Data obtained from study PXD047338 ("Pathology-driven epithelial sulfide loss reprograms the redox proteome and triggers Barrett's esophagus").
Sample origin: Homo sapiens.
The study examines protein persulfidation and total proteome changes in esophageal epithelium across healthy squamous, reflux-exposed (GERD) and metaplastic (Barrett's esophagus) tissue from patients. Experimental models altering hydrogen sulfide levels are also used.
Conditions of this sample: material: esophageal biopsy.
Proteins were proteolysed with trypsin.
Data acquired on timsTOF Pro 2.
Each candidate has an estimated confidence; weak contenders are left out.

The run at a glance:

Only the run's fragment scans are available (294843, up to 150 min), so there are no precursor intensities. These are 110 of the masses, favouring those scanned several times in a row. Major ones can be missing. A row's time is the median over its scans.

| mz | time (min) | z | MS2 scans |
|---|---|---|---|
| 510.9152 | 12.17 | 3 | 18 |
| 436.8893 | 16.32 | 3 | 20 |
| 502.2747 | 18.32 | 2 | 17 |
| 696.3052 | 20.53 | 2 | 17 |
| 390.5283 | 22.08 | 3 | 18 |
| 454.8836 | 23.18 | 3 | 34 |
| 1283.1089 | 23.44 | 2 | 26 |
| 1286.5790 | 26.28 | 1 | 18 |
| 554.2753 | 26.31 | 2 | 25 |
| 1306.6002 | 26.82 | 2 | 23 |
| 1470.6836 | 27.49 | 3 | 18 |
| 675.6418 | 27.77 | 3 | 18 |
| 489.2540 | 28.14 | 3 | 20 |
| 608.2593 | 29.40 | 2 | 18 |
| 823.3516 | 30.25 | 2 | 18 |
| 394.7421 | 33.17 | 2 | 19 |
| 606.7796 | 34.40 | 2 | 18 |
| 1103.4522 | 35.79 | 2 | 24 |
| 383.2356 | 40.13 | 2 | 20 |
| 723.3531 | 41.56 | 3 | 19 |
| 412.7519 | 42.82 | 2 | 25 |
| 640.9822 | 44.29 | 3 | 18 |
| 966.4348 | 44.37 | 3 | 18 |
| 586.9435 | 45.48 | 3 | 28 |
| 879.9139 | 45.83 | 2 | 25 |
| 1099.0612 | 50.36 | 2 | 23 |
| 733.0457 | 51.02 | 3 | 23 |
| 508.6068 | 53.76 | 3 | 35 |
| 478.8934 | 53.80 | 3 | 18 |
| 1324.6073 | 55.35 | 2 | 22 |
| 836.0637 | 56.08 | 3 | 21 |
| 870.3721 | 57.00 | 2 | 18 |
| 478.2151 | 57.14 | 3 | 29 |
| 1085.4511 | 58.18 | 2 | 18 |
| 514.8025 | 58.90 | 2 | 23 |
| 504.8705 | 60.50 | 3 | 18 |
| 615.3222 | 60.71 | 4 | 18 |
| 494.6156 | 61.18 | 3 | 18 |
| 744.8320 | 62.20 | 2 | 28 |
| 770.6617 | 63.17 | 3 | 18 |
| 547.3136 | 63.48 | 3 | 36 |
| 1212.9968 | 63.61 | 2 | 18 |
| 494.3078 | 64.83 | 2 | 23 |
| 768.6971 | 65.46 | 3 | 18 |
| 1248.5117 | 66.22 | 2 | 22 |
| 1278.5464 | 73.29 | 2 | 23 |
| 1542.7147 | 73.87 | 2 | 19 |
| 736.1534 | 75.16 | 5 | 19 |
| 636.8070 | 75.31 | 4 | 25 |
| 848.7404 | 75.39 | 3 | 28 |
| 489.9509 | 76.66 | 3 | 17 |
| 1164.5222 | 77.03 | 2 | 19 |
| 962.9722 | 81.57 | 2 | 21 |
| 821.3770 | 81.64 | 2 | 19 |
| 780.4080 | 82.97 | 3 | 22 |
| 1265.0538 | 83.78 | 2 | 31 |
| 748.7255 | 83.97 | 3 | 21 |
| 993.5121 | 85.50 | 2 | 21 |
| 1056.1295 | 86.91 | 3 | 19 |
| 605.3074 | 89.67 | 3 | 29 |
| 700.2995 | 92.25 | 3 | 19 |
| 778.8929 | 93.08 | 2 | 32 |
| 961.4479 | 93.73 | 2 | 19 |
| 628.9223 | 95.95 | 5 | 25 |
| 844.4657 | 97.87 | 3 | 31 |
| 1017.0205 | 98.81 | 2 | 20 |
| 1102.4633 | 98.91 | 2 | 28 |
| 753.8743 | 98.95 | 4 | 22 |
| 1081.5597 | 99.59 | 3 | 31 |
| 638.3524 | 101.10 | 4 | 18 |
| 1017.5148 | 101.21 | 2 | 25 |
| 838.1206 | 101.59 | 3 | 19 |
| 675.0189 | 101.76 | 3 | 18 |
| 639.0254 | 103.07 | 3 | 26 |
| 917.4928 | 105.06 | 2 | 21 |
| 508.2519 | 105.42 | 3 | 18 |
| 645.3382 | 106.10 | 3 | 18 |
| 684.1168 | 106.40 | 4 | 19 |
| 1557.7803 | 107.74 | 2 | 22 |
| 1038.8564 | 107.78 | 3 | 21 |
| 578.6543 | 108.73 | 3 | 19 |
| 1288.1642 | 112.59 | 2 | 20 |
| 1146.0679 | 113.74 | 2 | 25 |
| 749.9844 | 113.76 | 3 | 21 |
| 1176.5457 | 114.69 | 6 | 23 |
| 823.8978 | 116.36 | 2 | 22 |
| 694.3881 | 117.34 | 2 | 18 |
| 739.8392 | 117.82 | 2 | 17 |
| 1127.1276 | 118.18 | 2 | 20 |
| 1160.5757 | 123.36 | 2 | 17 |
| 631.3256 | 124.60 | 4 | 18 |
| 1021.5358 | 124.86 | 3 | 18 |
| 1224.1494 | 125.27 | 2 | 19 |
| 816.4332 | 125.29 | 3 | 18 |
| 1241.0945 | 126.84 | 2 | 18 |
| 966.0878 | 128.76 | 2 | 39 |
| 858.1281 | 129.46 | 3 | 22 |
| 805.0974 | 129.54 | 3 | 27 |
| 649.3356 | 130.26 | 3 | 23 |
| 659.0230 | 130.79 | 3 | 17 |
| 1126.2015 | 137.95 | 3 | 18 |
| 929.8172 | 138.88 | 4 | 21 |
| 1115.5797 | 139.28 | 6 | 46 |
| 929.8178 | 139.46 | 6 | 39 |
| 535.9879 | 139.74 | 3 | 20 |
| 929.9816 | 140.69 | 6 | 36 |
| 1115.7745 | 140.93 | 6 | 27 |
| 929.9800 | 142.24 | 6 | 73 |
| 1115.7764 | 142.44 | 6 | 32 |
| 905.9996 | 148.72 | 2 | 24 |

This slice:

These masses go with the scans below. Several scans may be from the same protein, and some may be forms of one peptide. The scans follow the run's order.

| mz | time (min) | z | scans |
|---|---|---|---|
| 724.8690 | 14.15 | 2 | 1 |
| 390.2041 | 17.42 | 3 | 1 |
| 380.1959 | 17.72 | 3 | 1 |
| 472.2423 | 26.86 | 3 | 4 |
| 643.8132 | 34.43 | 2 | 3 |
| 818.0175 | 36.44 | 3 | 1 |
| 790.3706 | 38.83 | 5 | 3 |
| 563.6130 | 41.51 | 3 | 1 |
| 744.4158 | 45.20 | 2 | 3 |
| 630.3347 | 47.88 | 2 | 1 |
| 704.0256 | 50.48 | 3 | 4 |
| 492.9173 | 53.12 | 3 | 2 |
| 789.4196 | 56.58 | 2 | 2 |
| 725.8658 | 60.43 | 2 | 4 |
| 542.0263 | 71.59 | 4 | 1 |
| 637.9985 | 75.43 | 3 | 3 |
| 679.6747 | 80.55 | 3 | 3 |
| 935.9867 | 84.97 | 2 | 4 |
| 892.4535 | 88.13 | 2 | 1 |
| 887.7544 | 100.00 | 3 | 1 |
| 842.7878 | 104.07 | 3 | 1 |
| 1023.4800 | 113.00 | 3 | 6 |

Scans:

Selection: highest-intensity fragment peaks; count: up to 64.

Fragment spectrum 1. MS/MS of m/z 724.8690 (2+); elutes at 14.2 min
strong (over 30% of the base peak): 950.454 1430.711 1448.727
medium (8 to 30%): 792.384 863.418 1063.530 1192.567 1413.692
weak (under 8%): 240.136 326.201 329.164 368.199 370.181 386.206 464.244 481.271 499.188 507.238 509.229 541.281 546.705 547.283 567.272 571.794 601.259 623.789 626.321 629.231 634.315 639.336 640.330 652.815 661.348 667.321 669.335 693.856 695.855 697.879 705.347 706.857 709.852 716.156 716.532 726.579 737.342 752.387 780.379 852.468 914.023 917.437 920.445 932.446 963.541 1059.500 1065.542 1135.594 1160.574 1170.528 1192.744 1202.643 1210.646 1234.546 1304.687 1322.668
Assigned peaks: 547.283 = y(5), 634.315 = y(6), 705.347 = y(7), 792.384 = y(8), 863.418 = y(9), 950.454 = y(10), 1063.530 = y(11), 1192.567 = y(12), 386.206 = b(3), 932.446 = y(10)-H2O, 240.136 = b(2)-NH3, 368.199 = b(3)-H2O, 481.271 = b(4)-H2O, 639.336 = b(6)-H2O, 640.330 = b(6)-NH3, 1059.500 = b(11)-NH3, 1448.727 = precursor
Rank 1: QKELSASASSSTPR
Match confidence: very high, 99%
Source protein: BICD family-like cargo adapter 2 (BICDL2, A1A5D9)

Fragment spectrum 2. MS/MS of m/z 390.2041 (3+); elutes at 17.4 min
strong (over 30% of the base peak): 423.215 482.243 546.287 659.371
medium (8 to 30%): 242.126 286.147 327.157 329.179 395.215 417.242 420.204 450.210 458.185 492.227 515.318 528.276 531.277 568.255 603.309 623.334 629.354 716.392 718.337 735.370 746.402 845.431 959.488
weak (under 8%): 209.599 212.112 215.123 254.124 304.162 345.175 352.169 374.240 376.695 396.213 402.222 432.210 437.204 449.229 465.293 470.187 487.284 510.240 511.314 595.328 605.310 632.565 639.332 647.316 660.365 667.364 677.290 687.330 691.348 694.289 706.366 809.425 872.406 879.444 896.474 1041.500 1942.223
Assigned peaks: 304.162 = y(2), 417.242 = y(3), 546.287 = y(4), 659.371 = y(5), 746.402 = y(6), 286.147 = b(2), 423.215 = b(3), 212.112 = b(3)++, 510.240 = b(4), 623.334 = b(5), 376.695 = b(6)++, 528.276 = y(4)-H2O, 492.227 = b(4)-H2O, 605.310 = b(5)-H2O, 395.215 = a(3), 482.243 = a(4), 595.328 = a(5)
Rank 1: REHSLELER
Match confidence: very high, 99%
Source protein: BICD family-like cargo adapter 2 (BICDL2, A1A5D9)

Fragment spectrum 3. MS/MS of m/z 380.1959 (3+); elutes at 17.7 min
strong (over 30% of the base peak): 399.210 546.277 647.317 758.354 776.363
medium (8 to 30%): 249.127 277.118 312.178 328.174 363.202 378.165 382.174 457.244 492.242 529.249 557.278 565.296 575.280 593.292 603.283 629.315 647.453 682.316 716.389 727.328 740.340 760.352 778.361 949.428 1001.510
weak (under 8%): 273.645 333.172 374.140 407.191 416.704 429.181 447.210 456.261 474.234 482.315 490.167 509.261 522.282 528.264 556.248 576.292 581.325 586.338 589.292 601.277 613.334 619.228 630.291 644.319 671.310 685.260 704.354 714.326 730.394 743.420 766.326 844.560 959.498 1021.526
Assigned peaks: 312.178 = y(2), 399.210 = y(3), 546.277 = y(4), 273.645 = y(4)++, 647.317 = y(5), 776.363 = y(6), 363.202 = b(3), 492.242 = b(4), 593.292 = b(5), 528.264 = y(4)-H2O, 529.249 = y(4)-NH3, 629.315 = y(5)-H2O, 630.291 = y(5)-NH3, 758.354 = y(6)-H2O, 474.234 = b(4)-H2O, 575.280 = b(5)-H2O, 565.296 = a(5), 277.118 = internal FE, 378.165 = internal FET
Rank 1: KSFETFSHR
Match confidence: very high, 99%
Source protein: Aldehyde dehydrogenase, dimeric NADP-preferring (ALDH3A1, P30838)

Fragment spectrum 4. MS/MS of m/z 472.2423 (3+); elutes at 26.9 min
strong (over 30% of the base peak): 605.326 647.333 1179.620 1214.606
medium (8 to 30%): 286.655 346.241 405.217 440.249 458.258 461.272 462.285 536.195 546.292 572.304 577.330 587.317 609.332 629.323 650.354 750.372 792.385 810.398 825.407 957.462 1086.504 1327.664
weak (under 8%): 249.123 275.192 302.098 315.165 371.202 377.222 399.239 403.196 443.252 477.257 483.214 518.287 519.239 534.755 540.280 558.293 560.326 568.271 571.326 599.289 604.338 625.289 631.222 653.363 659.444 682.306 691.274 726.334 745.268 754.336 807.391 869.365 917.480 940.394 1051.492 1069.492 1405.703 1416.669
Assigned peaks: 346.241 = y(3), 461.272 = y(4), 647.333 = y(6), 810.398 = y(7), 957.462 = y(8), 1086.504 = y(9), 1214.606 = y(10), 1327.664 = y(11), 458.258 = b(4), 605.326 = b(5), 825.407 = b(7), 1069.492 = b(9), 443.252 = y(4)-H2O, 572.304 = y(5)-H2O, 286.655 = y(5)-H2O++, 629.323 = y(6)-H2O, 315.165 = y(6)-H2O++, 792.385 = y(7)-H2O, 534.755 = y(9)-H2O++, 599.289 = y(10)-NH3++, 440.249 = b(4)-H2O, 587.317 = b(5)-H2O, 750.372 = b(6)-H2O, 807.391 = b(7)-H2O, 577.330 = a(5), 302.098 = internal GED, 568.271 = internal KEFY
Rank 1: SLKEFYGEDAKK
Match confidence: very high, 99%
Source protein: Aldehyde dehydrogenase, dimeric NADP-preferring (ALDH3A1, P30838)

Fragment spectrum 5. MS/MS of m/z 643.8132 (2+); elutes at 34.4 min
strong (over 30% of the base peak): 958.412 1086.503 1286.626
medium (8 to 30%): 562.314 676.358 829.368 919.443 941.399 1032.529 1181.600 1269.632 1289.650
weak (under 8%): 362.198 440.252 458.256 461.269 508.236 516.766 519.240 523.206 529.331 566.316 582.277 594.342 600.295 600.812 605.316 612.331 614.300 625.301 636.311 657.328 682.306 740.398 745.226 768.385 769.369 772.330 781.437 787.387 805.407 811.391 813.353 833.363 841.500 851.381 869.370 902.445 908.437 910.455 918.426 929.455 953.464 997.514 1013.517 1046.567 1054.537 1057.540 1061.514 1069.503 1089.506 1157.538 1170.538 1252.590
Relative to scan 4, this peptide measures about 128.09 Da lighter. Shared peaks include that scan's b(4), b(5) and b(9). Moved by the same mass: that scan's y(6) to 519.240 (y(5) here), y(7) to 682.306 (y(6) here), y(8) to 829.368 (y(7) here), y(9) to 958.412 (y(8) here), y(10) to 1086.503 (y(9) here).
Assigned peaks: 519.240 = y(5), 682.306 = y(6), 829.368 = y(7), 958.412 = y(8), 1086.503 = y(9), 600.295 = y(10)++, 458.256 = b(4), 605.316 = b(5), 768.385 = b(6), 1069.503 = b(9), 941.399 = y(8)-NH3, 1181.600 = y(10)-H2O, 440.252 = b(4)-H2O, 740.398 = a(6), 1286.626 = precursor
Rank 1: SLKEFYGEDAK
Match confidence: very high, 99%
Source protein: Aldehyde dehydrogenase, dimeric NADP-preferring (ALDH3A1, P30838)

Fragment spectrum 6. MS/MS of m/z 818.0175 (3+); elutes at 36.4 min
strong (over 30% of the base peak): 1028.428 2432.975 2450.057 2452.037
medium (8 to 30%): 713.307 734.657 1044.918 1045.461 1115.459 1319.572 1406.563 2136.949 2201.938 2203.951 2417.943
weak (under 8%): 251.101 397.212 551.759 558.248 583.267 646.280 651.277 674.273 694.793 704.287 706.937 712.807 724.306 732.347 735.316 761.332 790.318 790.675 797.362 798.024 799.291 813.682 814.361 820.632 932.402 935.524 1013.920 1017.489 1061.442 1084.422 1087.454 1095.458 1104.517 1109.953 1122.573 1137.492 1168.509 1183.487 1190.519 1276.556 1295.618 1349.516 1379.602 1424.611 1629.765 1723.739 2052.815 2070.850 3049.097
Assigned peaks: 397.212 = y(3), 583.267 = y(5), 1028.428 = y(9), 1115.459 = y(10), 558.248 = y(10)++, 1349.516 = y(12), 1406.563 = y(13), 1044.918 = y(20)++, 2201.938 = y(21), 251.101 = b(2), 1424.611 = b(14), 712.807 = b(14)++, 761.332 = b(15)++, 1109.953 = b(21)++, 2070.850 = y(20)-H2O, 1319.572 = b(13)-H2O, 704.287 = b(14)-NH3++, 2452.037 = precursor
Rank 1: SYIGSNHSSLGSM(ox)SPSNM(ox)EGYSK
Match confidence: high, 90%
Source protein: Coxsackievirus and adenovirus receptor (CXADR, P78310)

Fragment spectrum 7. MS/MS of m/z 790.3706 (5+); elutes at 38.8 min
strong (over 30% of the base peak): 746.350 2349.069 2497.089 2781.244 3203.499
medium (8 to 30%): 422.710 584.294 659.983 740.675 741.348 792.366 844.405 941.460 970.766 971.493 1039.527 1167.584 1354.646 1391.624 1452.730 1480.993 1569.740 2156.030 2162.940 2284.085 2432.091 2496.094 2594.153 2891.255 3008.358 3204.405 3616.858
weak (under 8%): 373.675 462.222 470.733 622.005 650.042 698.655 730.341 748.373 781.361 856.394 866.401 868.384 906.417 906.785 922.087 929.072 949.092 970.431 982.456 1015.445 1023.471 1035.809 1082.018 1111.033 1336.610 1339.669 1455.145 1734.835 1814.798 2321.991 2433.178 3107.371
Assigned peaks: 1734.835 = y(15), 1082.018 = y(19)++, 740.675 = y(20)+++, 2349.069 = y(21), 2496.094 = y(22), 2781.244 = y(25), 1455.145 = y(26)++, 970.431 = y(26)+++, 3008.358 = y(27), 1035.809 = y(28)+++, 746.350 = b(6), 373.675 = b(6)++, 470.733 = b(8)++, 1039.527 = b(9), 1167.584 = b(10), 584.294 = b(10)++, 1452.730 = b(13), 866.401 = y(6)-NH3, 2156.030 = y(20)-CH4SO, 2432.091 = y(22)-CH4SO, 2891.255 = y(26)-H2O, 462.222 = b(8)-NH3++, 1336.610 = b(12)-NH3, 856.394 = b(15)-NH3++, 3203.499 = b(30)-H2O, 970.766 = y(26)+++ 13C, 2497.089 = y(22) 13C
Rank 1: RPQYSNPPVQGEVM(ox)EGADNQGAGEQGRPVRQNM(ox)YR
Match confidence: high, 90%
Source protein: Y-box-binding protein 1 (YBX1, P67809)

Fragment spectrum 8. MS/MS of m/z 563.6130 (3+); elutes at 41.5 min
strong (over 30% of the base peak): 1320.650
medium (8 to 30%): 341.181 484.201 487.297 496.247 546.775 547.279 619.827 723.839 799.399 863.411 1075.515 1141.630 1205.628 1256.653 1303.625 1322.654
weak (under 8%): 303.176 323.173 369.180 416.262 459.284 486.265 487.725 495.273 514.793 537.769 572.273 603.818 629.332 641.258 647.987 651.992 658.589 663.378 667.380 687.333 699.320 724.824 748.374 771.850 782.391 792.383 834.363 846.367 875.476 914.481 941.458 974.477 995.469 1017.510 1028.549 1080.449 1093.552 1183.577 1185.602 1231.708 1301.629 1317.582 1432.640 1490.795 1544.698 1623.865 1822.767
Assigned peaks: 303.176 = y(2), 416.262 = y(3), 487.297 = y(4), 748.374 = y(6), 863.411 = y(7), 496.247 = y(8)++, 546.775 = y(9)++, 1205.628 = y(10), 1320.650 = y(11), 369.180 = b(4), 484.201 = b(5), 941.458 = b(9), 799.399 = y(7)-CH4SO, 846.367 = y(7)-NH3, 974.477 = y(8)-NH3, 1028.549 = y(9)-CH4SO, 1075.515 = y(9)-NH3, 537.769 = y(9)-H2O++, 1141.630 = y(10)-CH4SO, 1256.653 = y(11)-CH4SO, 1303.625 = y(11)-NH3, 1322.654 = b(13)-CH4SO, 341.181 = a(4)
Rank 1: (pyro)-ETGVDLTKDNM(ox)ALQR
Match confidence: moderate, 70%
Source protein: Stress-70 protein, mitochondrial (HSPA9, P38646), if the peptide is right

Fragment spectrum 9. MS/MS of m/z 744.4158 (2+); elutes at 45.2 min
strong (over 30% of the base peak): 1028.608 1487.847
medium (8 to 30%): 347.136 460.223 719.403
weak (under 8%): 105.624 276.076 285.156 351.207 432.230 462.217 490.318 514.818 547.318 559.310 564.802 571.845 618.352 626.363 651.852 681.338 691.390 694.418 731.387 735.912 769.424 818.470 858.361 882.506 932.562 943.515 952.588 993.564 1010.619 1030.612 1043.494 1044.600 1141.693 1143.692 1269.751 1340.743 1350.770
Assigned peaks: 547.318 = y(5), 618.352 = y(6), 719.403 = y(7), 818.470 = y(8), 1028.608 = y(10), 1141.693 = y(11), 1269.751 = y(13), 347.136 = b(4), 460.223 = b(5), 769.424 = b(8), 432.230 = a(5)
Rank 1: M(ox)AGAIPLVTAGSQKK
Match confidence: very high, 99%
Source protein: Quinone oxidoreductase PIG3 (TP53I3, Q53FA7)

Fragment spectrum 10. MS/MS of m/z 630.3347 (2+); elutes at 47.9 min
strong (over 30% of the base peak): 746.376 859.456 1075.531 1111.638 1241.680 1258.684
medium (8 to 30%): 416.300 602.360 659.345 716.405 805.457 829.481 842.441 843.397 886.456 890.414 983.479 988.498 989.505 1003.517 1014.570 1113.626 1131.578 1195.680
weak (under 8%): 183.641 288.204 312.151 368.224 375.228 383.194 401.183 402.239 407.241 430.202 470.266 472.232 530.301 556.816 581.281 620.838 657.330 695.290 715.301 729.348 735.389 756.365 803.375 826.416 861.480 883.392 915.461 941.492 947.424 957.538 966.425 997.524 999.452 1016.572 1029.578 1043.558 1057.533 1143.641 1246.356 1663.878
Assigned peaks: 288.204 = y(2), 402.239 = y(3), 530.301 = y(4), 659.345 = y(5), 746.376 = y(6), 859.456 = y(7), 988.498 = y(8), 1075.531 = y(9), 729.348 = y(6)-NH3, 842.441 = y(7)-NH3, 1057.533 = y(9)-H2O, 383.194 = b(4)-H2O
Rank 1: ALSELSEQNLR
Match confidence: very high, 99%
Source protein: BICD family-like cargo adapter 2 (BICDL2, A1A5D9)
Probable co-eluting peptide: FPGQLNADLRK/2 at m/z 629.85, with 602.360 = y(5), 657.330 = b(6), 716.405 = y(6), 829.481 = y(7), 843.397 = b(8), 957.538 = y(8)

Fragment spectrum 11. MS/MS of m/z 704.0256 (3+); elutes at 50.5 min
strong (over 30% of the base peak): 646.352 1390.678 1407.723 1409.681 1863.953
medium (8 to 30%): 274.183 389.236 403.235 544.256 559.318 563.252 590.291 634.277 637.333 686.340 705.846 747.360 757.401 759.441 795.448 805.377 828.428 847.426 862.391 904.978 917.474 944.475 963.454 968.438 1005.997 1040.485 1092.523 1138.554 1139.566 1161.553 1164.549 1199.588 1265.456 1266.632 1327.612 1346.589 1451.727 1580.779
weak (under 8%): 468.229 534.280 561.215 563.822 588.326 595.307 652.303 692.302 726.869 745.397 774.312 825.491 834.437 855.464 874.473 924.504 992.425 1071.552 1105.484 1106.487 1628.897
Assigned peaks: 590.291 = y(6), 805.377 = y(9), 968.438 = y(10), 1138.554 = y(12), 1266.632 = y(13), 1451.727 = y(15), 1580.779 = y(16), 847.426 = y(17)++, 1863.953 = y(19), 1005.997 = y(20)++, 1139.566 = y(12) 13C
Rank 1: VM(ox)GLIEGQKVAYGGTGDAATR
Match confidence: very high, 99%
Source protein: Aldehyde dehydrogenase, dimeric NADP-preferring (ALDH3A1, P30838)

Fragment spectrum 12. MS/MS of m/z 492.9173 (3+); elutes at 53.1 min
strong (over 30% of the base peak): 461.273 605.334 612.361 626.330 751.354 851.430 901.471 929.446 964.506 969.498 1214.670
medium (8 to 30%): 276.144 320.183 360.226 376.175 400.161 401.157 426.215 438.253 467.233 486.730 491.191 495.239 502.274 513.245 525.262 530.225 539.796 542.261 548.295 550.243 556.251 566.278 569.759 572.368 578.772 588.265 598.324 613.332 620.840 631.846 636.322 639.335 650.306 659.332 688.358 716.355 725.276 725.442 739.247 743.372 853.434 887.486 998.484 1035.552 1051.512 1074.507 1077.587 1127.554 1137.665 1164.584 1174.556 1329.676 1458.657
Assigned peaks: 360.226 = y(4), 461.273 = y(5), 548.295 = y(6), 605.334 = y(7), 688.358 = y(8), 851.430 = y(9), 426.215 = y(9)++, 964.506 = y(10), 1077.587 = y(11), 1214.670 = y(12), 1329.676 = y(13), 400.161 = b(3), 513.245 = b(4), 626.330 = b(5), 929.446 = b(8), 1174.556 = b(11), 495.239 = b(4)-H2O, 998.484 = b(9)-H2O, 578.772 = b(11)-H2O++
Rank 1: FDHILYT(-h2o)GSTGVGK
Match confidence: high, 90%
Source protein: Aldehyde dehydrogenase, dimeric NADP-preferring (ALDH3A1, P30838)

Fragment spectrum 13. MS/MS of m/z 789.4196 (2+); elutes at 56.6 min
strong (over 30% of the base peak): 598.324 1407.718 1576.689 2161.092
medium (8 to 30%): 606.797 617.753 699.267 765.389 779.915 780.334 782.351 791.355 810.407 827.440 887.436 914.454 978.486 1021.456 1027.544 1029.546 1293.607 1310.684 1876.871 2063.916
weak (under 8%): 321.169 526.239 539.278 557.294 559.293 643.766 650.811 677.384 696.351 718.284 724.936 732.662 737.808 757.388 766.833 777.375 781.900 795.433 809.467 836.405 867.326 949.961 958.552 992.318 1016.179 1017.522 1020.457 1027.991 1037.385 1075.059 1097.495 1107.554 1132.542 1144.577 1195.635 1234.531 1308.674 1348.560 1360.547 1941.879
Assigned peaks: 598.324 = y(6), 827.440 = y(8), 914.454 = y(9), 1027.544 = y(10), 1195.635 = y(12), 1310.684 = y(13), 1407.718 = y(14), 810.407 = y(8)-NH3
Rank 1: GLPDPALSTQPAPASR
Match confidence: high, 90%
Source protein: Pro-interleukin-16 (IL16, Q14005)

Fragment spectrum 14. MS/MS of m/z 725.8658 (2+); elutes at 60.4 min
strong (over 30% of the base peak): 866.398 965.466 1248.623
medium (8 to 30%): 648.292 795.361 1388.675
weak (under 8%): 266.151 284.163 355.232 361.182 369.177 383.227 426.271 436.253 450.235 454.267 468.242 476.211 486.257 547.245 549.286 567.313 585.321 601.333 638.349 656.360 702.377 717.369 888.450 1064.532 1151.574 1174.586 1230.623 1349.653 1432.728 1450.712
Assigned peaks: 361.182 = y(3), 476.211 = y(4), 547.245 = y(5), 648.292 = y(6), 795.361 = y(7), 866.398 = y(8), 965.466 = y(9), 1064.532 = y(10), 1151.574 = y(11), 1248.623 = y(12), 1349.653 = y(13), 486.257 = b(5), 585.321 = b(6), 656.360 = b(7), 369.177 = b(4)-H2O, 468.242 = b(5)-H2O, 567.313 = b(6)-H2O, 638.349 = b(7)-H2O, 1450.712 = precursor, 383.227 = internal PSVV, 454.267 = internal PSVVA, 601.333 = internal PSVVAF
Rank 1: TTPSVVAFTADGER
Match confidence: very high, 99%
Source protein: Stress-70 protein, mitochondrial (HSPA9, P38646)

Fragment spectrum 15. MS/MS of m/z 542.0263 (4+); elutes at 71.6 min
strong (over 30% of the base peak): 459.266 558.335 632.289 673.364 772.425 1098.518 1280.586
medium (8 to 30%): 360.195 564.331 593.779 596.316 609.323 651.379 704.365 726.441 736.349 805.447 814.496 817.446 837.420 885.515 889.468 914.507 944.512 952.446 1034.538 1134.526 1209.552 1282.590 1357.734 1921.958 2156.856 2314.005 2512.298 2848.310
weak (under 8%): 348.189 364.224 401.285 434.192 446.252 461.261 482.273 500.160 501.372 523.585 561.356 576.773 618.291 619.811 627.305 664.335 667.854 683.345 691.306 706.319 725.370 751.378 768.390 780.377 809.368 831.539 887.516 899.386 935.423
Assigned peaks: 360.195 = y(3), 459.266 = y(4), 558.335 = y(5), 673.364 = y(6), 772.425 = y(7), 885.515 = y(8), 837.420 = b(8), 952.446 = b(9), 1209.552 = b(11), 1280.586 = b(12), 664.335 = b(19)+++, 935.423 = b(9)-NH3, 632.289 = b(12)-NH3++
Rank 1: KAM(ox)KGFGTDEQAIVDVVANR
Match confidence: very high, 99%
Source protein: Annexin A7 (ANXA7, P20073)

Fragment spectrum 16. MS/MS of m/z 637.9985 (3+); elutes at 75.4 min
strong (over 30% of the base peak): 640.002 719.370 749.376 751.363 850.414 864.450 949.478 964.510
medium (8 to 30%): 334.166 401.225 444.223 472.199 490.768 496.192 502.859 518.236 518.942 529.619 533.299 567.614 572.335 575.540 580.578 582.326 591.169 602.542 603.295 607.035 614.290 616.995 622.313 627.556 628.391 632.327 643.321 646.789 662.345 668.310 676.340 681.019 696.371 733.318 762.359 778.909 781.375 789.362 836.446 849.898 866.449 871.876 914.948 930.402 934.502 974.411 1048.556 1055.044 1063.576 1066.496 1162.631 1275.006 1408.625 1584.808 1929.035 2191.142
Assigned peaks: 533.299 = y(5), 662.345 = y(6), 749.376 = y(7), 850.414 = y(8), 949.478 = y(9), 1048.556 = y(10), 696.371 = y(13)++, 751.363 = b(7), 864.450 = b(8), 582.326 = b(11)++, 632.327 = precursor-NH3+++
Rank 1: KSTGFETLVVTSEDGITK
Match confidence: high, 90%
Source protein: Enoyl-CoA delta isomerase 2 (ECI2, O75521)

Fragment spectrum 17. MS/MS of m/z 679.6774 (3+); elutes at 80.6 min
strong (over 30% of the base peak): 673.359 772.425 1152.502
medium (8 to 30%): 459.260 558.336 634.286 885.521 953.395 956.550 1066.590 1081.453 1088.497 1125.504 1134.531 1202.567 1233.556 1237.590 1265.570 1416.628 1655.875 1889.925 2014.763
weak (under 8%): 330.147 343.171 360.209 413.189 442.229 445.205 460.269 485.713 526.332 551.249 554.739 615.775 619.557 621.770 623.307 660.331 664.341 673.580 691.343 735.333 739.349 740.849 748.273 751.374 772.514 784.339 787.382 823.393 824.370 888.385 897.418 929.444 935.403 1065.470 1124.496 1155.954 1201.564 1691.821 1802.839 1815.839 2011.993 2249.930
Relative to scan 15, this peptide measures about 128.07 Da lighter. The peaks in common include that scan's y(4), y(5), y(6), y(7) and y(8). Moved by the same mass: that scan's b(9) to 824.370 (b(8) here), b(12) to 1152.502 (b(11) here).
Assigned peaks: 459.260 = y(4), 558.336 = y(5), 673.359 = y(6), 772.425 = y(7), 885.521 = y(8), 956.550 = y(9), 824.370 = b(8), 953.395 = b(9), 1081.453 = b(10), 1152.502 = b(11), 1265.570 = b(12), 343.171 = y(3)-NH3, 1066.590 = y(10)-H2O, 330.147 = b(3)-NH3, 935.403 = b(9)-H2O, 1088.497 = b(11)-CH4SO, 1124.496 = a(11), 442.229 = internal EQAI
Rank 1: AM(ox)KGFGTDEQAIVDVVANR
Match confidence: high, 90%
Source protein: Annexin A7 (ANXA7, P20073)

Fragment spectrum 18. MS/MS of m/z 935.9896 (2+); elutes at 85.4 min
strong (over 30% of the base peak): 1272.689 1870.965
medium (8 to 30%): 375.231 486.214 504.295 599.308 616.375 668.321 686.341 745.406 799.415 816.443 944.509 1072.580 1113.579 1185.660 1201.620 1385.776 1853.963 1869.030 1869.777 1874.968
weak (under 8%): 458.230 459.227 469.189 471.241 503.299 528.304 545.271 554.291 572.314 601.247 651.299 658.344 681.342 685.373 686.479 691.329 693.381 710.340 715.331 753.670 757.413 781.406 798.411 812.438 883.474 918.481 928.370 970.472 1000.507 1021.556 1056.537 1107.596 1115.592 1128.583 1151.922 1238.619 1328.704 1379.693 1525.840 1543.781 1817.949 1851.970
Assigned peaks: 375.231 = y(3), 503.299 = y(4), 616.375 = y(5), 745.406 = y(6), 816.443 = y(7), 944.509 = y(8), 1072.580 = y(9), 1185.660 = y(10), 1272.689 = y(11), 1385.776 = y(12), 693.381 = y(12)++, 486.214 = b(4), 599.308 = b(5), 686.341 = b(6), 799.415 = b(7), 469.189 = b(4)-NH3, 668.321 = b(6)-H2O, 781.406 = b(7)-H2O
Rank 1: LQDEISLQQAELQSLR
Match confidence: very high, 99%
Source protein: BICD family-like cargo adapter 2 (BICDL2, A1A5D9)

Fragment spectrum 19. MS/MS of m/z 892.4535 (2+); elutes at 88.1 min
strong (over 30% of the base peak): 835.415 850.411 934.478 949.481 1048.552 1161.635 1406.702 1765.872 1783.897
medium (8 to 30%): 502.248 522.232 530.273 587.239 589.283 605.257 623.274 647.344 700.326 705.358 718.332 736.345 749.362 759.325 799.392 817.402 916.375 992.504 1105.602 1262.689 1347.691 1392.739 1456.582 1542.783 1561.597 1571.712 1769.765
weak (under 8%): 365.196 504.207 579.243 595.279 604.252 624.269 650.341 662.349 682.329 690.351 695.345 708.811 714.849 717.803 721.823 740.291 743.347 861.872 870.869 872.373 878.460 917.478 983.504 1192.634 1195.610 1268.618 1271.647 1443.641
Compared with scan 16, this peptide measures about 128.08 Da lighter. Shared peaks include that scan's y(7), y(8), y(9) and y(10). Moved by the same mass: that scan's b(7) to 623.274 (b(6) here).
Assigned peaks: 749.362 = y(7), 850.411 = y(8), 949.481 = y(9), 1048.552 = y(10), 1161.635 = y(11), 1262.689 = y(12), 623.274 = b(6), 736.345 = b(7), 835.415 = b(8), 934.478 = b(9), 504.207 = b(5)-H2O, 605.257 = b(6)-H2O, 718.332 = b(7)-H2O, 817.402 = b(8)-H2O, 1783.897 = precursor
Rank 1: STGFETLVVTSEDGITK
Match confidence: high, 90%
Source protein: Enoyl-CoA delta isomerase 2 (ECI2, O75521)

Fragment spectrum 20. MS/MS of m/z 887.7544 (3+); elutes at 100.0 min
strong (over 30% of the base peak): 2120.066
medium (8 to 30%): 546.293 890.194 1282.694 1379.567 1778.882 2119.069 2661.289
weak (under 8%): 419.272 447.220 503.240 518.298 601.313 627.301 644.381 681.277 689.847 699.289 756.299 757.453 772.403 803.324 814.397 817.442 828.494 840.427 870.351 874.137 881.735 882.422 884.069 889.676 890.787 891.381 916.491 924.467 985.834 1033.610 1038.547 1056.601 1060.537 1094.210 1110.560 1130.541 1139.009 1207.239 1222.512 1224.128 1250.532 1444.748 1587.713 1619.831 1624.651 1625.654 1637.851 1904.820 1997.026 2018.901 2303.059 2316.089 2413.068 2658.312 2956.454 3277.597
Assigned peaks: 644.381 = y(5), 757.453 = y(6), 828.494 = y(7), 1056.601 = y(9), 1282.694 = y(11), 1637.851 = y(14), 1038.547 = y(20)++, 699.289 = b(5), 756.299 = b(6), 870.351 = b(8), 1250.532 = b(12), 1379.567 = b(13), 803.324 = b(15)++, 1904.820 = b(18), 1619.831 = y(14)-H2O, 601.313 = b(5)-H3PO4, 681.277 = b(5)-H2O
Rank 1: RDS(ph)FLGGGPGPEEPEDLALQLQQK
Match confidence: high, 85%
Source protein: BICD family-like cargo adapter 2 (BICDL2, A1A5D9)

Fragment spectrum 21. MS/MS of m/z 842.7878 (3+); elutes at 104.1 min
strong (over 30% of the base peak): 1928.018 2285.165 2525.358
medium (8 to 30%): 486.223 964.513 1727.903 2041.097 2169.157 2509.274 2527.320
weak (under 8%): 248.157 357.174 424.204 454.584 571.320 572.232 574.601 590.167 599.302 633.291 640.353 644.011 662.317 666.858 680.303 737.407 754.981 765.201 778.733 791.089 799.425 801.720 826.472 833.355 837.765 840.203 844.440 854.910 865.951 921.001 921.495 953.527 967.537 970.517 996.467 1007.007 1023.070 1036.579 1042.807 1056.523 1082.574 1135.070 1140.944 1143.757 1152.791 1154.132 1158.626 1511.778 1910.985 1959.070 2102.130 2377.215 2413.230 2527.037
Compared with scan 18, this peptide measures about 655.38 Da heavier. Shared peaks include scan 18's b(4), b(5) and b(7).
Assigned peaks: 1158.626 = y(9), 1727.903 = y(14), 921.001 = y(15)++, 1928.018 = y(16), 964.513 = y(16)++, 2041.097 = y(17), 2285.165 = y(19), 2413.230 = y(20), 357.174 = b(3), 486.223 = b(4), 599.302 = b(5), 799.425 = b(7), 1910.985 = y(16)-NH3
Rank 1: LQDEISLQQAELQSLREELQR
Match confidence: high, 90%
Source protein: BICD family-like cargo adapter 2 (BICDL2, A1A5D9)

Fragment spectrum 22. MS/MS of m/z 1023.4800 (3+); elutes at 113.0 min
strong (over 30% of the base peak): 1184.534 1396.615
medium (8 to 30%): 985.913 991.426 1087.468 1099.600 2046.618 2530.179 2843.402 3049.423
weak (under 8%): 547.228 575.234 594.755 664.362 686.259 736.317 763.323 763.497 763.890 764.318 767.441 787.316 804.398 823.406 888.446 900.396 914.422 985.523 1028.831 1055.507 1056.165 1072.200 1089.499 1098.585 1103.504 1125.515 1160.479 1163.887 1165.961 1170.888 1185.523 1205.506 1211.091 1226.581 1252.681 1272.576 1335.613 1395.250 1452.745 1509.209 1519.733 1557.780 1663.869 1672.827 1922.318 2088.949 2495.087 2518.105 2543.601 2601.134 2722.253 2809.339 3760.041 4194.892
Assigned peaks: 764.318 = y(6), 1087.468 = y(9), 1184.534 = y(10), 1396.615 = y(12), 763.323 = y(13)++, 985.913 = y(18)++, 767.441 = b(7), 985.523 = b(9), 1098.585 = b(10), 1672.827 = b(16), 1252.681 = b(12)-H2O
Rank 1: NLQGLLQM(ox)AITAGSEEPDPPPEPM(ox)SEER
Match confidence: high, 90%
Source protein: Hsp70-binding protein 1 (HSPBP1, Q9NZL4)

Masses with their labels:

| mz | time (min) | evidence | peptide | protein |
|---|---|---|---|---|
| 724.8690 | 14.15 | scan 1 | QKELSASASSSTPR | BICDL2 |
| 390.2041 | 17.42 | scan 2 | REHSLELER | BICDL2 |
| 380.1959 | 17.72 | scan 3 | KSFETFSHR | ALDH3A1 |
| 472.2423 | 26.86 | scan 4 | SLKEFYGEDAKK | ALDH3A1 |
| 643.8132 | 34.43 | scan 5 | SLKEFYGEDAK | ALDH3A1 |
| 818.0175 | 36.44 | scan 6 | SYIGSNHSSLGSM(ox)SPSNM(ox)EGYSK | CXADR |
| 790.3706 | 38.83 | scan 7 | RPQYSNPPVQGEVM(ox)EGADNQGAGEQGRPVRQNM(ox)YR | YBX1 |
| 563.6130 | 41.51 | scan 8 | (pyro)-ETGVDLTKDNM(ox)ALQR (uncertain) | HSPA9, if the peptide is right |
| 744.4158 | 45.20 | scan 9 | M(ox)AGAIPLVTAGSQKK | TP53I3 |
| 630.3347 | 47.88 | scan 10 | ALSELSEQNLR | BICDL2 |
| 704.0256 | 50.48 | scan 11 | VM(ox)GLIEGQKVAYGGTGDAATR | ALDH3A1 |
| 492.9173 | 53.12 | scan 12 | FDHILYT(-h2o)GSTGVGK | ALDH3A1 |
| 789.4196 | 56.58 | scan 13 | GLPDPALSTQPAPASR | IL16 |
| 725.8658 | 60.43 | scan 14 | TTPSVVAFTADGER | HSPA9 |
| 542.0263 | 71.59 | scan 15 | KAM(ox)KGFGTDEQAIVDVVANR | ANXA7 |
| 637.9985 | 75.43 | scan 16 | KSTGFETLVVTSEDGITK | ECI2 |
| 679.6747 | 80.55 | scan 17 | AM(ox)KGFGTDEQAIVDVVANR | ANXA7 |
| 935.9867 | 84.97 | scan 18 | LQDEISLQQAELQSLR | BICDL2 |
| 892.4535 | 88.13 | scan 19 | STGFETLVVTSEDGITK | ECI2 |
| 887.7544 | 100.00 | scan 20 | RDS(ph)FLGGGPGPEEPEDLALQLQQK | BICDL2 |
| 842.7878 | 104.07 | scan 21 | LQDEISLQQAELQSLREELQR | BICDL2 |
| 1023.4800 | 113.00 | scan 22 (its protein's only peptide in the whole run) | NLQGLLQM(ox)AITAGSEEPDPPPEPM(ox)SEER | HSPBP1 (rests on one peptide) |

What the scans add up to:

- Scans 1, 2, 10, 18, 20 and 21: 6 peptides of BICD family-like cargo adapter 2 (BICDL2, A1A5D9). These scans cover residues 34-57, 149-159, 249-257, 366-386 and 469-482 of its 508 residues.
- Scans 3, 4, 5, 11 and 12: 5 peptides of Aldehyde dehydrogenase, dimeric NADP-preferring (ALDH3A1, P30838). These scans cover residues 181-194, 267-278, 294-314 and 417-425 of its 453 residues.
- Scans 15 and 17: 2 peptides of Annexin A7 (ANXA7, P20073). These scans cover residues 196-215 of its 488 residues.
- Scans 16 and 19: 2 peptides of Enoyl-CoA delta isomerase 2 (ECI2, O75521). These scans cover residues 135-152 of its 394 residues.